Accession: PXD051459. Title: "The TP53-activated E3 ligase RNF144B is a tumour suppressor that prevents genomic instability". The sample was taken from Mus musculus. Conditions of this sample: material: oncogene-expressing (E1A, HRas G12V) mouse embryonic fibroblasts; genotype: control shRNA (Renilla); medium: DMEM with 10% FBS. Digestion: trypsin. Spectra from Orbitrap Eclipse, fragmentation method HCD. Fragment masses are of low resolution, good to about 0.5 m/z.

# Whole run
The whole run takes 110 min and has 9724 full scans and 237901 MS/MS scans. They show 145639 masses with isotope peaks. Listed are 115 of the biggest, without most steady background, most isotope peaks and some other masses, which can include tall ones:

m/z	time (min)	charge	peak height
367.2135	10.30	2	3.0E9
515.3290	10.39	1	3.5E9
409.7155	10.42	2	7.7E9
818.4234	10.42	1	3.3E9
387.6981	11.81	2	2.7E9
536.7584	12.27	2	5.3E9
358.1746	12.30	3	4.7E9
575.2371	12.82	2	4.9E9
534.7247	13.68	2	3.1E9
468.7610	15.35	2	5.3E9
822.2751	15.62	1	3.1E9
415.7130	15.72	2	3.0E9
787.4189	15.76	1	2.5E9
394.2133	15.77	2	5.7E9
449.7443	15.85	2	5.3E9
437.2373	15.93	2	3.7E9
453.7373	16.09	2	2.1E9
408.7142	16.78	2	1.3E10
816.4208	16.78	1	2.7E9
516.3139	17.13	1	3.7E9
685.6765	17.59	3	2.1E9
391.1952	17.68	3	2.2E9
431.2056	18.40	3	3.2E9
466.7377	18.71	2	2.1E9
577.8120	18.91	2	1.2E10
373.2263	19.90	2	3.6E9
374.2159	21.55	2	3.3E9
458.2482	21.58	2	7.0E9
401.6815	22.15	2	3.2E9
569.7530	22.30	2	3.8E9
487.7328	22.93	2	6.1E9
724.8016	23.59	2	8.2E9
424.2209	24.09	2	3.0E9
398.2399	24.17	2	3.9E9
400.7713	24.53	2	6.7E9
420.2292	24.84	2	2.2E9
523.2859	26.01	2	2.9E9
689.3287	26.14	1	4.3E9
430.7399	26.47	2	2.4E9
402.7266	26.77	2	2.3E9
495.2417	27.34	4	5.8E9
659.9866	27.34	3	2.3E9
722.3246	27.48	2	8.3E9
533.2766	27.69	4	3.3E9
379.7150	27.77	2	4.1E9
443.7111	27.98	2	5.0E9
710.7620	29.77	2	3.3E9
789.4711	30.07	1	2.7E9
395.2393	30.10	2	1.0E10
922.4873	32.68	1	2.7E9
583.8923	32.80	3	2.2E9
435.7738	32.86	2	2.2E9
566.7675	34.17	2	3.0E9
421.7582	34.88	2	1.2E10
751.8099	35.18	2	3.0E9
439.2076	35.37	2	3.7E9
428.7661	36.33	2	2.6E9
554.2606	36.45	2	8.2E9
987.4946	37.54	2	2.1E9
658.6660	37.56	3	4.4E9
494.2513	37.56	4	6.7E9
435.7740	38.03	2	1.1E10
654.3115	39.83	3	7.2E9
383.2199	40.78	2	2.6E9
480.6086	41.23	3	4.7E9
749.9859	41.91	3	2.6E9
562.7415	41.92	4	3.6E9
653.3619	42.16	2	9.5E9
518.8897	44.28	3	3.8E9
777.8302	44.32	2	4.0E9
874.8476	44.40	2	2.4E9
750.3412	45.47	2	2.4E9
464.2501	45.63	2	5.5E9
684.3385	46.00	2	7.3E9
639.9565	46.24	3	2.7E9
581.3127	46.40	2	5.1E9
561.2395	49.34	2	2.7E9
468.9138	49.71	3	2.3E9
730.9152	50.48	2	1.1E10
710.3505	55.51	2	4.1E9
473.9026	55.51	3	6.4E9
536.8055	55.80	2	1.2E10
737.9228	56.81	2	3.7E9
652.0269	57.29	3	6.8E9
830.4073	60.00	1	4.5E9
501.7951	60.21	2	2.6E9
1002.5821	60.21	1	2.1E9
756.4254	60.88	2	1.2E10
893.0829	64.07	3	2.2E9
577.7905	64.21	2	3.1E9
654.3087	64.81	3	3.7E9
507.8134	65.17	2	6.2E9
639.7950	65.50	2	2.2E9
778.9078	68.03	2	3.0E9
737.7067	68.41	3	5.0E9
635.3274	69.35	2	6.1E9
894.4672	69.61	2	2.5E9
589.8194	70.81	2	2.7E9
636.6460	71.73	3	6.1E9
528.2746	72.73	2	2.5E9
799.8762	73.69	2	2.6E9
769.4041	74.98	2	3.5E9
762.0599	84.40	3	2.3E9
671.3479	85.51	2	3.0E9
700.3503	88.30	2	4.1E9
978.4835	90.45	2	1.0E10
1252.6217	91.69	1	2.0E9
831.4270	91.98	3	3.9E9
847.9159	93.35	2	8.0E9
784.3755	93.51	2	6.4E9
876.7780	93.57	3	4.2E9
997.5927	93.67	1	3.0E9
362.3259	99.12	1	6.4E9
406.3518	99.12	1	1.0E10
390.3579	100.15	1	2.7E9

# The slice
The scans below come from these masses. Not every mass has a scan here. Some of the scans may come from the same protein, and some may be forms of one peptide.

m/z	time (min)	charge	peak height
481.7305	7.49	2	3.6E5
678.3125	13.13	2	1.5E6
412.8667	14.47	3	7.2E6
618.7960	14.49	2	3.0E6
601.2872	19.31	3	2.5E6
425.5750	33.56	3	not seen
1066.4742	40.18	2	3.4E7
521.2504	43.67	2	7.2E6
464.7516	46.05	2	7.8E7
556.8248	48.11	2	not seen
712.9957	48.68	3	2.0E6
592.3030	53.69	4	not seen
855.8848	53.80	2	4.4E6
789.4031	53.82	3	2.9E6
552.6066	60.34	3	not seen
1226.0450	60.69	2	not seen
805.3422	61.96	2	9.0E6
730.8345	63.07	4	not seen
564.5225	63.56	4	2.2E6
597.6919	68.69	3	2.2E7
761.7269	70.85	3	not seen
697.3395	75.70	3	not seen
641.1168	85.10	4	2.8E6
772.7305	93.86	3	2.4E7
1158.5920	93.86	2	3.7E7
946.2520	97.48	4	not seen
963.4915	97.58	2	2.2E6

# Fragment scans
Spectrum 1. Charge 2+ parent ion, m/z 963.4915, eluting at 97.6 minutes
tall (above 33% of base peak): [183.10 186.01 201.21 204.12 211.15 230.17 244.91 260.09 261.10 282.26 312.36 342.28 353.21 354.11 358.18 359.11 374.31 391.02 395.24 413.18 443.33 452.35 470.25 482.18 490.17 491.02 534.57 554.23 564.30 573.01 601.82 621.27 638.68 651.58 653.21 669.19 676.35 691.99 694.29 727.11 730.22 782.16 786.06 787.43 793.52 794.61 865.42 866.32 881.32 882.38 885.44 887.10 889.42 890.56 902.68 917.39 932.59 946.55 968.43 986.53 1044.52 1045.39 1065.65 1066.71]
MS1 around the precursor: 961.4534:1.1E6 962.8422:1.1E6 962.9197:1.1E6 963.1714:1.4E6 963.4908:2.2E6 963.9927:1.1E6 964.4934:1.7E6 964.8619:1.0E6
Rank 1: VC(+57.02)MVYDLYPTLTPLAVA
Conf.: 75%
From: Bifunctional purine biosynthesis protein ATIC (Atic, Q9CWJ9), if the peptide is right
Ion assignments: 391.02 b_3, 260.09 y_3 or b_2, 470.25 y_5, 1045.39 y_10, 653.21 b_5, 882.38 y_9, 1044.52 b_8, 881.32 b_7, 490.17 b_4

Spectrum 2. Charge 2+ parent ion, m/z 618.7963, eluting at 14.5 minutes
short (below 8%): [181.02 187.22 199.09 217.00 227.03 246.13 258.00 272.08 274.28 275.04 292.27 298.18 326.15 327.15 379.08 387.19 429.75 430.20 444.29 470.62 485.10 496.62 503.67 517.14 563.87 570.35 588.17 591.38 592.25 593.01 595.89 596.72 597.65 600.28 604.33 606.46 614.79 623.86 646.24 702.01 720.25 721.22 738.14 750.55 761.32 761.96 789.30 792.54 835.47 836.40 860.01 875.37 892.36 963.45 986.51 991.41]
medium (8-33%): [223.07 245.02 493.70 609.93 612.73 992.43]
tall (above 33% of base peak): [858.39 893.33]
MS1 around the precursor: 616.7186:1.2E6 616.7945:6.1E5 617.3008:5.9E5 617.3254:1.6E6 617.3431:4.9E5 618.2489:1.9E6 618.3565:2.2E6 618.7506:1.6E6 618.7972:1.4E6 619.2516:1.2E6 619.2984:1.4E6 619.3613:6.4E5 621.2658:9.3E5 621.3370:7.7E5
Rank 1: SYKPDENEVR
Conf.: 99%
From: Bifunctional purine biosynthesis protein ATIC (Atic, Q9CWJ9)
Ion assignments: 858.39 y_7, 609.93 parent-18(2+), 493.70 y_8(2+), 223.07 a_2, 591.38 b_5, 274.28 y_2, 646.24 y_5, 986.51 y_8, 720.25 b_6, 429.75 y_7(2+), 761.32 y_6, 517.14 y_4, 963.45 b_8

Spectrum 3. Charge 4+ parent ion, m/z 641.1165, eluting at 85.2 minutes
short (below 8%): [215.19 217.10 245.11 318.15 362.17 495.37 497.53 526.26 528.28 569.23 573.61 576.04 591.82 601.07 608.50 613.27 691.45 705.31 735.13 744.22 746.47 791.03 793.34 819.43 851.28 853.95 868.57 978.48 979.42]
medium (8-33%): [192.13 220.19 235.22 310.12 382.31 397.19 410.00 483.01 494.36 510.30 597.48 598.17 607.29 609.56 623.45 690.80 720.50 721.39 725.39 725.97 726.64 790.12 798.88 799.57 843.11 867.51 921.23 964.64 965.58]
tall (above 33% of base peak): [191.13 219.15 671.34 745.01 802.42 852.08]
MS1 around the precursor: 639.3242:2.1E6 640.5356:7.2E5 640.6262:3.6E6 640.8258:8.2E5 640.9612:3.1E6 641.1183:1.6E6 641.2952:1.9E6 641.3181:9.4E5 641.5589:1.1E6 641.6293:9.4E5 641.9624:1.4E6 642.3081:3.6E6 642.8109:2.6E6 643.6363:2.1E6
Rank 1: RAALLNAVLHSAYSEPFLLPHLK selected as M+1
Conf.: 90%
From: Nucleolar protein 11 (Nol11, Q8BJW5)
Ion assignments: 802.42 y_22(3+), 790.12 b_15-18(2+), 483.01 y_8(2+), 798.88 b_15(2+), 921.23 b_17(2+), 494.36 y_4, 720.50 y_6, 609.56 b_12(2+), 397.19 y_3, 725.39 b_14-18(2+), 690.80 b_13(2+), 607.29 y_5, 867.51 y_7, 964.64 y_8, 495.37 y_4 isotope, 868.57 y_7 isotope

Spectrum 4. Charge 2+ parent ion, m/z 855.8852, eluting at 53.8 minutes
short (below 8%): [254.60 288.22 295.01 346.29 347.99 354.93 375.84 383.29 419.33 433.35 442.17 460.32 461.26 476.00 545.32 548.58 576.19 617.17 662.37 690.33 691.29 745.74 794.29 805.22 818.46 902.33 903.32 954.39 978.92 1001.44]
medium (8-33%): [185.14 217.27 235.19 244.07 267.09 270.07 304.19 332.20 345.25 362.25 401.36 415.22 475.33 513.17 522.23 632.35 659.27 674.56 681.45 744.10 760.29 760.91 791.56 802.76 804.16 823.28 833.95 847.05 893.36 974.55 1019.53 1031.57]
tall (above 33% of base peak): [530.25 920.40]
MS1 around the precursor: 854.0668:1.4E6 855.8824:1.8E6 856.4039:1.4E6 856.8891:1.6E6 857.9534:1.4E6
Rank 1: ALFSESGVC(+57.02)TEPEER
Conf.: 99%
From: Uncharacterized protein FLJ45252 homolog (Q6PIU9)
Ion assignments: 920.40 y_7, 530.25 y_4, 185.14 b_2, 760.29 y_6, 1019.53 y_8, 304.19 y_2 or a_3, 847.05 parent-18(2+), 401.36 b_4-18, 659.27 y_5, 332.20 b_3, 681.45 y_12-18(2+), 513.17 y_4-17, 415.22 y_3-18, 419.33 b_4, 690.33 y_12(2+), 1001.44 y_8-18, 902.33 y_7-18, 433.35 y_3

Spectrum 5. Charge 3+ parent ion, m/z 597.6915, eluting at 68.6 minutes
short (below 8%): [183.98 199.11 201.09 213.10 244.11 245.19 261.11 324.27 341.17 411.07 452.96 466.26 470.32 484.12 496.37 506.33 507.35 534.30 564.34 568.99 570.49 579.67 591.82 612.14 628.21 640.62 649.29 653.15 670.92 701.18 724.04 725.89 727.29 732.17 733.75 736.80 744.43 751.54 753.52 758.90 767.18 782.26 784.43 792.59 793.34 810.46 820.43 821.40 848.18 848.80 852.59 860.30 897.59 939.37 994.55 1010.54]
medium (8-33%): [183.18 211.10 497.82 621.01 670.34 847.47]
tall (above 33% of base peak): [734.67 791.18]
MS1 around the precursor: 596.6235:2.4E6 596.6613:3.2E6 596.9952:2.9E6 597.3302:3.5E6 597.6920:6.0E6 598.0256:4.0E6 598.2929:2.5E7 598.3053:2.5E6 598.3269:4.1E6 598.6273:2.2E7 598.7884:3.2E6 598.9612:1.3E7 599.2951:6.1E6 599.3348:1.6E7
Rank 1: PILQVINIRPISTGNR
Conf.: 99%
From: Replication protein A 70 kDa DNA-binding subunit (Rpa1, Q8VEE4)
Ion assignments: 791.18 y_14(2+), 734.67 y_13(2+), 183.18 a_2, 847.47 y_15(2+), 621.01 y_11(2+), 211.10 b_2, 670.34 y_12(2+), 324.27 b_3, 744.43 y_7

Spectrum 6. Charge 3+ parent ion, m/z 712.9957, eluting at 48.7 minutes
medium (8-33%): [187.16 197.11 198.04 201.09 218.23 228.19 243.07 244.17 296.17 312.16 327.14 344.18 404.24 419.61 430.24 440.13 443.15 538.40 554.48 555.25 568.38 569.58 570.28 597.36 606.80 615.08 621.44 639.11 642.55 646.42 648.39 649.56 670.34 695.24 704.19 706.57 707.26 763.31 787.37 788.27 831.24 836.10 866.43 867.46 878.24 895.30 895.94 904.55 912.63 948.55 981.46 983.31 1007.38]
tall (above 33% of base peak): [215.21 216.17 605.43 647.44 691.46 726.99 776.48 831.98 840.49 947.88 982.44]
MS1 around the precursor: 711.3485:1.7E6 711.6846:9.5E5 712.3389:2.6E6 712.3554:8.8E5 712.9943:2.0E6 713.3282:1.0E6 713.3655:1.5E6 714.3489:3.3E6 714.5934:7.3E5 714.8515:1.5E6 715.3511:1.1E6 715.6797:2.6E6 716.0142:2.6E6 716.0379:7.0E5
Rank 1: EISQQVASWTEDDEDTRK
Conf.: 99%
From: Peroxisomal N(1)-acetyl-spermine/spermidine oxidase (Paox, Q8C0L6)
Ion assignments: 215.21 a_2, 726.99 y_12(2+), 947.88 y_16(2+), 776.48 y_13(2+), 840.49 y_14(2+), 691.46 y_11(2+), 867.46 b_15(2+), 243.07 b_2, 707.26 parent-18(3+), 878.24 y_7, 312.16 b_3-18, 904.55 y_15(2+), 404.24 y_3, 1007.38 y_8, 440.13 b_4-18 or y_7(2+), 763.31 y_6

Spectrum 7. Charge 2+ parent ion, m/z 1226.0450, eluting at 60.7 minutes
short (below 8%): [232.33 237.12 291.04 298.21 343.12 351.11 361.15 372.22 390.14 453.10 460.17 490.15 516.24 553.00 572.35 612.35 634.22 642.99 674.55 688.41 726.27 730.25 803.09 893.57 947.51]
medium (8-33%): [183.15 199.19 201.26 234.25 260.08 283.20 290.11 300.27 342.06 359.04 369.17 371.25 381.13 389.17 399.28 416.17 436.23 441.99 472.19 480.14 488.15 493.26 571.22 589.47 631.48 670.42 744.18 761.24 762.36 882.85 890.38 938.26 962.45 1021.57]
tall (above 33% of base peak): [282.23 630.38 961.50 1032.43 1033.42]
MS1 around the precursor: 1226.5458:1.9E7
Rank 1: VTVVC(+57.02)EPEDYAGVAAEMHGSDSK
Conf.: 99%
From: Bifunctional purine biosynthesis protein ATIC (Atic, Q9CWJ9)
Ion assignments: 282.23 b_3-18, 1032.43 y_10, 630.38 y_6, 1033.42 y_10 isotope, 961.50 y_9, 300.27 b_3, 493.26 y_5, 399.28 b_4, 201.26 b_2, 371.25 a_4, 761.24 y_7, 183.15 b_2-18, 631.48 y_6 isotope, 890.38 y_8, 962.45 y_9 isotope, 762.36 y_7 isotope, 234.25 y_2, 670.42 b_6-18, 436.23 y_4, 612.35 y_6-18, 688.41 b_6

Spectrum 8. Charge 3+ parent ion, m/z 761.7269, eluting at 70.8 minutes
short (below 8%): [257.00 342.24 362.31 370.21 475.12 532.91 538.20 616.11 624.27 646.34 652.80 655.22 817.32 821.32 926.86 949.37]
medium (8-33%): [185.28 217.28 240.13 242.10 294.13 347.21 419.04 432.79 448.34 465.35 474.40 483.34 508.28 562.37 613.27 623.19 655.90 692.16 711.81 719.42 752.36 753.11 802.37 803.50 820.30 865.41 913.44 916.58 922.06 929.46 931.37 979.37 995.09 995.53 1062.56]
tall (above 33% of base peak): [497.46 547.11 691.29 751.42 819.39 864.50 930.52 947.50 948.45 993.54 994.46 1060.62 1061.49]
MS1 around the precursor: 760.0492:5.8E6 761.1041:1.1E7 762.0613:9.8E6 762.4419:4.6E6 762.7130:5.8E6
Rank 1: VGHLSEGAIEVMIQQENTSIK
Conf.: 99%
From: Replication protein A 70 kDa DNA-binding subunit (Rpa1, Q8VEE4)
Ion assignments: 497.46 b_10(2+), 993.54 b_10, 947.50 y_8, 994.46 b_10 isotope, 751.42 b_8, 1060.62 y_9, 547.11 b_11(2+), 819.39 y_7, 948.45 y_8 isotope, 1061.49 y_9 isotope, 691.29 y_6, 864.50 b_9, 562.37 y_5, 692.16 y_6 isotope, 752.36 b_8 isotope, 432.79 b_9(2+), 865.41 b_9 isotope, 802.37 y_14(2+) or y_7-17, 347.21 y_3, 474.40 y_8(2+), 448.34 y_4, 929.46 y_8-18, 294.13 b_3, 646.34 y_11(2+)

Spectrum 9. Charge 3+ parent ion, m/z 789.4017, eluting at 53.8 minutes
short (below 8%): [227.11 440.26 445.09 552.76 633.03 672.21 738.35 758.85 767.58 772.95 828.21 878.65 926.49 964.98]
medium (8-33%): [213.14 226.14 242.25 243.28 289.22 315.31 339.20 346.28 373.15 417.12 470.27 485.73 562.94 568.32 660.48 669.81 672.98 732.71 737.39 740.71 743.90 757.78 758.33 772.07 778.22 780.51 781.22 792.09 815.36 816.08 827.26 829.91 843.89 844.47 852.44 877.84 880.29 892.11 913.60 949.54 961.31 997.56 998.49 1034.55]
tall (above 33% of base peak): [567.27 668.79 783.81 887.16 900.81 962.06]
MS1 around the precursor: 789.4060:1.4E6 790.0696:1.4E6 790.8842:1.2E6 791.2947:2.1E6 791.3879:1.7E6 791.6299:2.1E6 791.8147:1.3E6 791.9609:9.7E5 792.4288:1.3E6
Rank 1: RFIQENVFSAANHN(+0.98)GLPPPEK
Conf.: 90%
From: Uridine 5'-monophosphate synthase (Umps, P13439)
Ion assignments: 900.81 b_16(2+), 567.27 y_5, 887.16 b_7, 470.27 y_4, 997.56 b_18(2+), 758.33 b_13(2+), 373.15 y_3, 843.89 b_15(2+), 852.44 y_8, 417.12 b_3, 815.36 b_14(2+), 740.71 y_14(2+) or b_20(3+), 1034.55 b_8, 737.39 y_7, 445.09 y_13(3+)

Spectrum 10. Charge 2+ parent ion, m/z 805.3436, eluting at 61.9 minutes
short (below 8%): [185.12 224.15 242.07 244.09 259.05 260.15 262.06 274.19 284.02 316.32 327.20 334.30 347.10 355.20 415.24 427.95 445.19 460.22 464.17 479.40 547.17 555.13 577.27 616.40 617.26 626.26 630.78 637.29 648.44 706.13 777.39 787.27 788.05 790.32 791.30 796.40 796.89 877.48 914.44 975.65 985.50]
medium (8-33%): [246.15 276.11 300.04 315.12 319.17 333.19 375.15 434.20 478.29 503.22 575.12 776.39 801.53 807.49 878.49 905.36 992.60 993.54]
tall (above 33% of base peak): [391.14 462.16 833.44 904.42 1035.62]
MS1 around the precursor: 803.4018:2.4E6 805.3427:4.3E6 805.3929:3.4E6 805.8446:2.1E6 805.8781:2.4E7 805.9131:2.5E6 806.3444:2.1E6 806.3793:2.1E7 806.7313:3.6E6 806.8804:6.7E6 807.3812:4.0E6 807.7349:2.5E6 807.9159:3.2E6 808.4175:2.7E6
Rank 1: DC(+57.02)DALMAGC(+57.02)LQEAR
Conf.: 99%
From: Cyclin-dependent kinase inhibitor 1 (Cdkn1a, P39689)
Ion assignments: 1035.62 y_9, 904.42 y_8, 833.44 y_7, 462.16 b_4, 391.14 b_3, 246.15 y_2, 276.11 b_2, 575.12 b_5 or y_10(2+), 434.20 a_4, 905.36 y_8 isotope, 776.39 y_6, 503.22 y_4, 375.15 y_3, 547.17 a_5, 616.40 y_5, 796.40 parent-18(2+), 706.13 b_6

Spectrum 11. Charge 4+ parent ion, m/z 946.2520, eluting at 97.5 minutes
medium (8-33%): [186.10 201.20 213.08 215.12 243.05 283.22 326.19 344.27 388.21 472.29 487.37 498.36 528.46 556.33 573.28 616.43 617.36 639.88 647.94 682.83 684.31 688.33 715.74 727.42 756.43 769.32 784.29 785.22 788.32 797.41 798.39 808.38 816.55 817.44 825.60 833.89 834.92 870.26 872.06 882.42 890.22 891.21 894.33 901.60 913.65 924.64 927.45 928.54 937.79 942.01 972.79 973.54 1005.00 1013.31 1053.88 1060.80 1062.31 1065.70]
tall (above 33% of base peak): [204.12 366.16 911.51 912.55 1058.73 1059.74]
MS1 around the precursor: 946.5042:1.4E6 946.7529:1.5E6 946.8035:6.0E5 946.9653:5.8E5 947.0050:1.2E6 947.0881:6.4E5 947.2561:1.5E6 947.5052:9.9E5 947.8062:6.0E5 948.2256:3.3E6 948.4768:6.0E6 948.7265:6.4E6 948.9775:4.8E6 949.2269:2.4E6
Rank 1: RLVEGEINPGQTC(+57.02)LVIEDVVTSGASVLETVEVLQK
Conf.: 99%
From: Uridine 5'-monophosphate synthase (Umps, P13439)
Ion assignments: 911.51 b_8, 912.55 b_8 isotope, 1058.73 y_9 or y_20(2+), 833.89 b_15(2+), 797.41 b_7, 816.55 y_7, 928.54 y_8-17 or y_18-18(2+), 647.94 b_12(2+), 616.43 y_5, 1065.70 b_10, 937.79 y_18(2+), 684.31 b_6, 487.37 y_4, 1062.31 b_19(2+), 388.21 y_3, 498.36 b_4, 942.01 parent-18(4+)

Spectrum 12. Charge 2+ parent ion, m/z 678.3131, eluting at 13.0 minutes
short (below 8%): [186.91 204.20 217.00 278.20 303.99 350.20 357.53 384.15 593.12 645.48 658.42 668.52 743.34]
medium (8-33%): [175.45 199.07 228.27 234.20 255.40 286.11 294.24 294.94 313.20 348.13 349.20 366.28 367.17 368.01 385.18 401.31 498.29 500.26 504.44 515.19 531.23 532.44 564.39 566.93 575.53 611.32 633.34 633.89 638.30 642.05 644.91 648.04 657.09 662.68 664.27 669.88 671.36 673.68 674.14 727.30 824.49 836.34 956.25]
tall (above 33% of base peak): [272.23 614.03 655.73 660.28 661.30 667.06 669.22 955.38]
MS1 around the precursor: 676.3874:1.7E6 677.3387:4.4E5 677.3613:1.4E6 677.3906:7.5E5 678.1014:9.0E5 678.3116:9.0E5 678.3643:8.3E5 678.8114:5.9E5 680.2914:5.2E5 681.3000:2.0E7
Rank 1: ERDVENPDEPR
Conf.: 99%
From: Rab3 GTPase-activating protein non-catalytic subunit (Rab3gap2, Q8BMG7)
Ion assignments: 614.03 y_10(2+), 955.38 y_8 or b_8, 272.23 y_2, 669.22 parent-18(2+), 401.31 y_3 or b_3, 727.30 y_6, 498.29 y_4-18, 500.26 b_4, 611.32 b_5-18, 286.11 b_2, 743.34 b_6

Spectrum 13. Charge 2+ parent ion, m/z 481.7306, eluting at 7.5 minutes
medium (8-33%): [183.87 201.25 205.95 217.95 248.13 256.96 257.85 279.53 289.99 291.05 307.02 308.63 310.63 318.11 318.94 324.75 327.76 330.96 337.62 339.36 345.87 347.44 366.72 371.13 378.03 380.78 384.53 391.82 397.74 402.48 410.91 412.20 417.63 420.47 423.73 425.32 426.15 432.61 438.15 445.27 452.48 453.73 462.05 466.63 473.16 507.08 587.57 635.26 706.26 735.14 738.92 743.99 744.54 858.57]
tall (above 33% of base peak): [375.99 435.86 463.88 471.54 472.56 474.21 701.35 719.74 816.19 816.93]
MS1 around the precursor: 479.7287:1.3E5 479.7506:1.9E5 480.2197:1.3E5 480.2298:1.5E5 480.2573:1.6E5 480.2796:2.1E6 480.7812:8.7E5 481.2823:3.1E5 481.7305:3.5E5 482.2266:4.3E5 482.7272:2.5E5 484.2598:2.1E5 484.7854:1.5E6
Rank 1: SRDDLGGDK
Conf.: 98%
From: Cyclin-dependent kinase inhibitor 1 (Cdkn1a, P39689)
Ion assignments: 816.19 b_8, 474.21 b_4, 701.35 b_7, 472.56 parent-18(2+), 375.99 y_4

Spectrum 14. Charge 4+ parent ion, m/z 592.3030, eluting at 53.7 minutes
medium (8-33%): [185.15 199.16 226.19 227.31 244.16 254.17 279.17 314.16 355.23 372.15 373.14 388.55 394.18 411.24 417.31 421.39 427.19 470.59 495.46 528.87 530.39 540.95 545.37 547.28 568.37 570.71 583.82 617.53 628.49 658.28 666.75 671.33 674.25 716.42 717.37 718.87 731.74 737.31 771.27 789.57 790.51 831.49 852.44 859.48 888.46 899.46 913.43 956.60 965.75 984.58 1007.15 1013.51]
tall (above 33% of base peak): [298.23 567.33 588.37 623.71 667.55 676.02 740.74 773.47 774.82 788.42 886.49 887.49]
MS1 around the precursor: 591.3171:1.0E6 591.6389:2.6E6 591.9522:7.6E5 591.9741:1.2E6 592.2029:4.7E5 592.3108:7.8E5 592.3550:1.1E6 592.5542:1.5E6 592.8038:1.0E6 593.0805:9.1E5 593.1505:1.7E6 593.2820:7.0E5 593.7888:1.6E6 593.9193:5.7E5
Same neutral mass as scan 9, at another charge and at about the same time. Shared peaks include that scan's b_3, y_3, y_5 and y_8.
Rank 1: RFIQENVFSAANHN(+0.98)GLPPPEK
Conf.: 98%
From: Uridine 5'-monophosphate synthase (Umps, P13439)
Ion assignments: 740.74 y_14(2+) or b_20(3+), 788.42 b_6, 567.33 y_5, 623.71 y_12(2+), 666.75 y_13(2+), 545.37 b_4, 789.57 b_6 isotope, 417.31 b_3, 355.23 y_3-18, 568.37 y_5 isotope, 859.48 a_7, 495.46 y_9(2+), 373.14 y_3, 852.44 y_8

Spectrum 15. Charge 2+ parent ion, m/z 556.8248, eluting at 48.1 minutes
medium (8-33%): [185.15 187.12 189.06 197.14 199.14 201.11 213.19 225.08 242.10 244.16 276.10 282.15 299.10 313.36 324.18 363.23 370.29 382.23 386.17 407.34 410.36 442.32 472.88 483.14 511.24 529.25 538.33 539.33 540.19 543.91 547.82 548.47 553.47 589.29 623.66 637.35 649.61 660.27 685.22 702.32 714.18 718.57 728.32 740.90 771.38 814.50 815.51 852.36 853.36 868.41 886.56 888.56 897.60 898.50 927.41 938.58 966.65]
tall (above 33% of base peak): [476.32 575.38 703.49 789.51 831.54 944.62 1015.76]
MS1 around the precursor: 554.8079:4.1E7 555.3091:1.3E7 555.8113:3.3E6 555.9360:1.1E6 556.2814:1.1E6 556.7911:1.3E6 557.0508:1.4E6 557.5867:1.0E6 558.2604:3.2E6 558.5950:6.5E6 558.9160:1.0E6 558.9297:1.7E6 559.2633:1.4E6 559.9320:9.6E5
Rank 1: PALQQVLSTR
Conf.: 99%
From: Mediator of RNA polymerase II transcription subunit 16 (Med16, Q6PGF3)
Ion assignments: 944.62 y_8, 831.54 y_7, 703.49 y_6, 1015.76 y_9, 575.38 y_5, 476.32 y_4, 282.15 b_3, 538.33 b_5, 547.82 parent-18(2+), 363.23 y_3, 472.88 y_8(2+), 637.35 b_6, 410.36 b_4, 814.50 y_7-17, 382.23 a_4, 938.58 b_9, 276.10 y_2, 539.33 b_5 isotope

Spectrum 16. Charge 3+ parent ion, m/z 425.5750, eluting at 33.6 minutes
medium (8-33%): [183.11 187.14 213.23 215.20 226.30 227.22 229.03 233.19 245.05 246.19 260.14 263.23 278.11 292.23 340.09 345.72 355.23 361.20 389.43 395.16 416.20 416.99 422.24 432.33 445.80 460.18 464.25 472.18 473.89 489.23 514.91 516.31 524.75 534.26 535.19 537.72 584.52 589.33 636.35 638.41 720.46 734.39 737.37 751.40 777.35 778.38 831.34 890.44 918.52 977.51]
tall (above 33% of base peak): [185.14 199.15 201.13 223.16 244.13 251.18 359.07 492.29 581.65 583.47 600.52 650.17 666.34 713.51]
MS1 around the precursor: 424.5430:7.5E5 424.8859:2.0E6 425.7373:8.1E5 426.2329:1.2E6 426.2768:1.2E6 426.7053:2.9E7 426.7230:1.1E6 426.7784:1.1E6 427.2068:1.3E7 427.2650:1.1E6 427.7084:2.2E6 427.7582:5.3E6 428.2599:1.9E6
Rank 1: ISPSLGHPLEPK
Conf.: 99%
From: Mediator of RNA polymerase II transcription subunit 16 (Med16, Q6PGF3)
Ion assignments: 244.13 y_2, 201.13 b_2, 583.47 y_5, 359.07 y_10(3+), 581.65 y_11(2+), 977.51 y_9, 445.80 y_8(2+), 489.23 y_9(2+), 777.35 y_7, 355.23 y_3-18, 537.72 y_10(2+), 389.43 y_7(2+), 395.16 b_8(2+), 720.46 y_6, 187.14 y_3(2+), 183.11 b_2-18, 278.11 b_6(2+), 584.52 y_5 isotope, 516.31 b_10(2+), 890.44 y_8

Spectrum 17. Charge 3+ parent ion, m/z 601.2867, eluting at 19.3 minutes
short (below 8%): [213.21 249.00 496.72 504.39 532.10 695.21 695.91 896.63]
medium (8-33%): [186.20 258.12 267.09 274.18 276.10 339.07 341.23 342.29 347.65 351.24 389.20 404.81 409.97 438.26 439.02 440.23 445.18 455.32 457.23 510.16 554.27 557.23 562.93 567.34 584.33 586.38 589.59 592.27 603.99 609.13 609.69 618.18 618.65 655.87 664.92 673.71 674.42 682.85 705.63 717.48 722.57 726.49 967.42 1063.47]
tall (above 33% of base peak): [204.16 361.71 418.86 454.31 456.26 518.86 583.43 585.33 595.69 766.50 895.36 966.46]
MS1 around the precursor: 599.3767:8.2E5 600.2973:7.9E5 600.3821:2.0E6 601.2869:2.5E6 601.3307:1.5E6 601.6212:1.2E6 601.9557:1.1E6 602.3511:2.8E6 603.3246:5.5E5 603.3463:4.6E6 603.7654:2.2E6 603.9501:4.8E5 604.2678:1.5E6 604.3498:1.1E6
Rank 1: RAIDEHNAEAQESFGK
Conf.: 99%
From: Kinesin-like protein KIF11 (Kif11, Q6P9P6)
Ion assignments: 418.86 b_7(2+), 595.69 parent-18(3+), 456.26 b_4, 454.31 b_8(2+), 518.86 b_9(2+), 585.33 b_5, 361.71 b_6(2+), 966.46 y_9, 766.50 y_7, 204.16 y_2, 895.36 y_8, 682.85 b_12(2+), 717.48 b_13-18(2+), 341.23 b_3, 438.26 y_4, 351.24 y_3, 726.49 b_13(2+), 664.92 y_12-18(2+), 554.27 b_10(2+), 567.34 y_5, 586.38 b_5 isotope, 457.23 b_4 isotope, 1063.47 y_10-17, 967.42 y_9 isotope, 618.65 b_11(2+), 186.20 y_2-18, 695.21 y_6

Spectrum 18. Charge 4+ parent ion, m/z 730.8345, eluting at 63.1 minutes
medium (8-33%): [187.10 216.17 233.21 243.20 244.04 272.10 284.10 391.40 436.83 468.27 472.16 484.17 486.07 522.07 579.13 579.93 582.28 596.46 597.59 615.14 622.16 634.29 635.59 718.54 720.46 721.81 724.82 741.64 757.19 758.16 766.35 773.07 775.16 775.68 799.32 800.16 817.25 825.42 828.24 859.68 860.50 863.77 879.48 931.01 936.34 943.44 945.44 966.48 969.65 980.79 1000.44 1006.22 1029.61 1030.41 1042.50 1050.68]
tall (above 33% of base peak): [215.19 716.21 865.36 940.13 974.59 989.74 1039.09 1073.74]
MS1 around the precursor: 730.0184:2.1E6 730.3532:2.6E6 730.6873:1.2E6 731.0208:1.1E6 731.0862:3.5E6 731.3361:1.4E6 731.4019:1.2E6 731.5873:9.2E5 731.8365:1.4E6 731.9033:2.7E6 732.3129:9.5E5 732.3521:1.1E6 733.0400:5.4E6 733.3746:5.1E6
Rank 1: QGQSITC(+57.02)PAVC(+57.02)NFQTGEYIMVHDHK
Conf.: 99%
From: Nucleolar protein 11 (Nol11, Q8BJW5)
Ion assignments: 940.13 y_15(2+) or b_17(2+), 1073.74 y_18(2+), 716.21 y_18(3+), 989.74 y_16(2+), 766.35 y_6, 1042.50 y_8 or b_10, 879.48 y_7, 943.44 b_9, 931.01 b_17-18(2+) or y_15-18(2+), 284.10 y_2

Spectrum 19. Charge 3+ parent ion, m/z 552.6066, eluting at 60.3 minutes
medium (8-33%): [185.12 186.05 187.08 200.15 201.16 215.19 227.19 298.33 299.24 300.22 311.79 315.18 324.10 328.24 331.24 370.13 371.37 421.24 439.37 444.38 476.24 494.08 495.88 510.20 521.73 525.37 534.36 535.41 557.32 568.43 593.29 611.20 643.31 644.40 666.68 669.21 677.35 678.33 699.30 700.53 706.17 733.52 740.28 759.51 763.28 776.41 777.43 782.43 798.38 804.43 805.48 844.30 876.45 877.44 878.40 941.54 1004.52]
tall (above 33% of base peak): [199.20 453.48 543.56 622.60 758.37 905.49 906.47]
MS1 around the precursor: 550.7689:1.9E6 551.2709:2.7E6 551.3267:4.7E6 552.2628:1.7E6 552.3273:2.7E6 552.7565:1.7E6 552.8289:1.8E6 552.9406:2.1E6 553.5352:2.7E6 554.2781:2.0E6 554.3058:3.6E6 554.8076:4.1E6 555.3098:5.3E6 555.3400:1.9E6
Rank 1: EHQDTFFEPPLPAK
Conf.: 95%
From: Peroxisomal N(1)-acetyl-spermine/spermidine oxidase (Paox, Q8C0L6)
Ion assignments: 905.49 b_7, 622.60 y_6, 906.47 b_7 isotope, 453.48 b_7(2+), 758.37 b_6, 315.18 y_3, 740.28 b_6-18, 510.20 b_4, 525.37 y_5, 611.20 b_5, 593.29 b_5-18

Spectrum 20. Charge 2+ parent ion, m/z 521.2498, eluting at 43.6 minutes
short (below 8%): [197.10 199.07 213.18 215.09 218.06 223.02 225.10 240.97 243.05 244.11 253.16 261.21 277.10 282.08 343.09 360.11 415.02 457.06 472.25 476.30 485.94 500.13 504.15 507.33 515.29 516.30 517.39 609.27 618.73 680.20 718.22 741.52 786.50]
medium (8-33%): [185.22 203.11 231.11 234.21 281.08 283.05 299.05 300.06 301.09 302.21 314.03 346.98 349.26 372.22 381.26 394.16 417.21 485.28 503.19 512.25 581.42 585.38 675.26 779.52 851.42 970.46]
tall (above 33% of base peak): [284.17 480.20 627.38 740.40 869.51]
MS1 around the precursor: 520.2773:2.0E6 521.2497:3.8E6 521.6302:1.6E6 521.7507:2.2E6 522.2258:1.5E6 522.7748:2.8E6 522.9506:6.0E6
Rank 1: ATELFMDSK
Conf.: 99%
From: Kinesin-like protein KIF11 (Kif11, Q6P9P6)
Ion assignments: 869.51 y_7, 740.40 y_6, 627.38 y_5, 480.20 y_4, 284.17 b_3-18, 234.21 y_2, 349.26 y_3, 302.21 b_3, 512.25 parent-18(2+), 851.42 y_7-18, 970.46 y_8, 741.52 y_6 isotope, 485.94 y_8(2+), 609.27 y_5-18

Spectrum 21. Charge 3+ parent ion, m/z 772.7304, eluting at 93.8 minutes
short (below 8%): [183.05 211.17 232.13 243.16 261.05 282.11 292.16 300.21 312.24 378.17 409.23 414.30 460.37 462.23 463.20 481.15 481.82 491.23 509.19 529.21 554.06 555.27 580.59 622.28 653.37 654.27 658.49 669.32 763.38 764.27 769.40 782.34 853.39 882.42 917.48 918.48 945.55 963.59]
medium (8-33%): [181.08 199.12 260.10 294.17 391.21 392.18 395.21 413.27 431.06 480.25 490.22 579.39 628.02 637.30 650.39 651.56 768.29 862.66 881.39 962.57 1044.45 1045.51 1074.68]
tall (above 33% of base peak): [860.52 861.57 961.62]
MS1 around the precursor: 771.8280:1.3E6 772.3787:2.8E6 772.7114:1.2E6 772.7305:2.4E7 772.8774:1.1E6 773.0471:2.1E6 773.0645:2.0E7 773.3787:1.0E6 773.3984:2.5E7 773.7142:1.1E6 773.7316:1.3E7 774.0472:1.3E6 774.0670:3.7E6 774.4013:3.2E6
Rank 1: VC(+57.02)MVYDLYPTLTPLAVAYAR
Conf.: 99%
From: Bifunctional purine biosynthesis protein ATIC (Atic, Q9CWJ9)
Ion assignments: 860.52 y_8, 861.57 y_8 isotope, 961.62 y_9, 260.10 b_2, 391.21 b_3 or y_3-18, 962.57 y_9 isotope, 650.39 y_6, 431.06 y_8(2+), 637.30 y_12(2+), 1074.68 y_10, 881.39 b_7, 628.02 y_12-18(2+), 579.39 y_5, 1044.45 b_8, 490.22 b_4, 480.25 y_4, 768.29 b_6, 1045.51 b_8 isotope, 882.42 b_7 isotope, 763.38 y_7, 945.55 b_17-18(2+), 653.37 b_5, 769.40 b_6 isotope, 232.13 a_2, 409.23 y_3, 669.32 b_11-18(2+), 580.59 y_5 isotope, 463.20 y_4-17, 853.39 a_7

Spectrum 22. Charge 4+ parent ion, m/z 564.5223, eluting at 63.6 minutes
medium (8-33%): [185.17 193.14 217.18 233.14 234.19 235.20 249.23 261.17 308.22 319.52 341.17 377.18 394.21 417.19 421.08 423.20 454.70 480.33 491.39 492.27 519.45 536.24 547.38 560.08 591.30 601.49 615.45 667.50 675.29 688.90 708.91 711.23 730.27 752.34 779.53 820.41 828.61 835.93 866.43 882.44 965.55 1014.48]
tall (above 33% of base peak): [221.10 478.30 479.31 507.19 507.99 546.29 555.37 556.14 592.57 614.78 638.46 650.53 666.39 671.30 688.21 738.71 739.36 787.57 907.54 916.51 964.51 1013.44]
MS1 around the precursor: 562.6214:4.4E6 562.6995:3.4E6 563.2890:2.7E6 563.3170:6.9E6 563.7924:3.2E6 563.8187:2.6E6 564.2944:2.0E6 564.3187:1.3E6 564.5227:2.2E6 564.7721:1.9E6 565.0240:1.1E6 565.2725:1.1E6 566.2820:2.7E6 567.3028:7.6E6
Rank 1: SR(+14.02)GFGFITFTNPEHASDAMR
Conf.: 80%
From: RNA-binding protein 3 (Rbm3, O89086), if the peptide is right
Ion assignments: 666.39 b_6, 787.57 y_7, 650.53 y_6, 614.78 y_11(2+), 1013.44 y_9, 916.51 y_8, 519.45 b_5, 536.24 b_14(3+), 377.18 y_3, 779.53 b_7, 667.50 b_6 isotope, 491.39 a_5, 882.44 b_16(2+), 1014.48 y_9 isotope

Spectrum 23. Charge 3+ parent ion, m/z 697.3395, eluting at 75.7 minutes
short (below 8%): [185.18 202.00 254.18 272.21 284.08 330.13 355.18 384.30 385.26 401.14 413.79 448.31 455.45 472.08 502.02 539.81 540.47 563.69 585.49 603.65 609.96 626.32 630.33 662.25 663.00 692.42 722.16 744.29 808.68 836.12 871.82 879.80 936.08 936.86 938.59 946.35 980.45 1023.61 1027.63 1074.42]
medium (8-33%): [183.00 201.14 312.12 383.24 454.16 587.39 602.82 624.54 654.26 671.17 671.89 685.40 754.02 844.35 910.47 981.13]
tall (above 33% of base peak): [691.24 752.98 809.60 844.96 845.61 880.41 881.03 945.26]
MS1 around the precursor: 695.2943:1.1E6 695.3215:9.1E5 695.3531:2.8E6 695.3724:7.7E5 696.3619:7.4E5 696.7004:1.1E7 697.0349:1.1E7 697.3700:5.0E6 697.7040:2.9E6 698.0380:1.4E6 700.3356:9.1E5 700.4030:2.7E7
Rank 1: TVEAWVEKDPSSESAAEVR
Conf.: 90%
From: Predicted gene 45861 (Gm45861, A0A1B0GRY3)
Ion assignments: 691.24 parent-18(3+), 945.26 y_17(2+), 881.03 y_16(2+), 845.61 y_15(2+), 587.39 b_5, 201.14 b_2, 383.24 b_4-18, 183.00 b_2-18, 312.12 b_3-18, 844.35 b_16(2+), 401.14 b_4, 330.13 b_3, 384.30 b_4-18 isotope

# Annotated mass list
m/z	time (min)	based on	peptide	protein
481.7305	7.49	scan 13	SRDDLGGDK	Cdkn1a
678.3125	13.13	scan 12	ERDVENPDEPR	Rab3gap2
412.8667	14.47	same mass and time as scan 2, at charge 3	SYKPDENEVR	Atic
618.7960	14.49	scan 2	SYKPDENEVR	Atic
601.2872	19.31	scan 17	RAIDEHNAEAQESFGK	Kif11
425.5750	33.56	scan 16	ISPSLGHPLEPK	Med16
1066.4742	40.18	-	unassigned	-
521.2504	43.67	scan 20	ATELFMDSK	Kif11
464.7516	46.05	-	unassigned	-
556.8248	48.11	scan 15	PALQQVLSTR	Med16
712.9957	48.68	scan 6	EISQQVASWTEDDEDTRK	Paox
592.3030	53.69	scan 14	RFIQENVFSAANHN(+0.98)GLPPPEK	Umps
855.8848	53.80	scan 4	ALFSESGVC(+57.02)TEPEER	Uncharacterized protein FLJ45252 homolog (Q6PIU9)
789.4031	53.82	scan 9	RFIQENVFSAANHN(+0.98)GLPPPEK	Umps
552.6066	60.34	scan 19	EHQDTFFEPPLPAK	Paox
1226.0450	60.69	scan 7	VTVVC(+57.02)EPEDYAGVAAEMHGSDSK	Atic
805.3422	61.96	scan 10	DC(+57.02)DALMAGC(+57.02)LQEAR	Cdkn1a
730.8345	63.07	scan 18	QGQSITC(+57.02)PAVC(+57.02)NFQTGEYIMVHDHK	Nol11
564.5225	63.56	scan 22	SR(+14.02)GFGFITFTNPEHASDAMR (uncertain)	Rbm3, if the peptide is right
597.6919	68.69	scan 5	PILQVINIRPISTGNR	Rpa1
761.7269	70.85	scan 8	VGHLSEGAIEVMIQQENTSIK	Rpa1
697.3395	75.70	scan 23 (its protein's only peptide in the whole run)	TVEAWVEKDPSSESAAEVR	Predicted gene 45861 (A0A1B0GRY3) (rests on one peptide)
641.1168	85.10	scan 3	RAALLNAVLHSAYSEPFLLPHLK selected as M+1	Nol11
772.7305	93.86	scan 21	VC(+57.02)MVYDLYPTLTPLAVAYAR	Atic
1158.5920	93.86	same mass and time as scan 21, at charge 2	VC(+57.02)MVYDLYPTLTPLAVAYAR	Atic
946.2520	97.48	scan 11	RLVEGEINPGQTC(+57.02)LVIEDVVTSGASVLETVEVLQK	Umps
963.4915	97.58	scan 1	VC(+57.02)MVYDLYPTLTPLAVA (uncertain)	Atic, if the peptide is right

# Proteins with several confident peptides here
- Scans 2, 7 and 21: 3 peptides of Bifunctional purine biosynthesis protein ATIC (Atic, Q9CWJ9). These scans cover residues 142-164, 286-305 and 370-379 of its 592 residues. Scan 1 may belong here too.
- Scans 3 and 18: 2 peptides of Nucleolar protein 11 (Nol11, Q8BJW5). These scans cover residues 61-85 and 588-610 of its 723 residues.
- Scans 5 and 8: 2 peptides of Replication protein A 70 kDa DNA-binding subunit (Rpa1, Q8VEE4). These scans cover residues 2-38 of its 623 residues.
- Scans 6 and 19: 2 peptides of Peroxisomal N(1)-acetyl-spermine/spermidine oxidase (Paox, Q8C0L6). These scans cover residues 154-171 and 287-300 of its 504 residues.
- Scans 9, 11 and 14: 2 peptides of Uridine 5'-monophosphate synthase (Umps, P13439). These scans cover residues 107-141 and 199-219 of its 481 residues.
- Scans 10 and 13: 2 peptides of Cyclin-dependent kinase inhibitor 1 (Cdkn1a, P39689). These scans cover residues 32-45 and 83-91 of its 159 residues.
- Scans 15 and 16: 2 peptides of Mediator of RNA polymerase II transcription subunit 16 (Med16, Q6PGF3). These scans cover residues 444-455 and 503-512 of its 828 residues.
- Scans 17 and 20: 2 peptides of Kinesin-like protein KIF11 (Kif11, Q6P9P6). These scans cover residues 435-443 and 520-535 of its 1052 residues.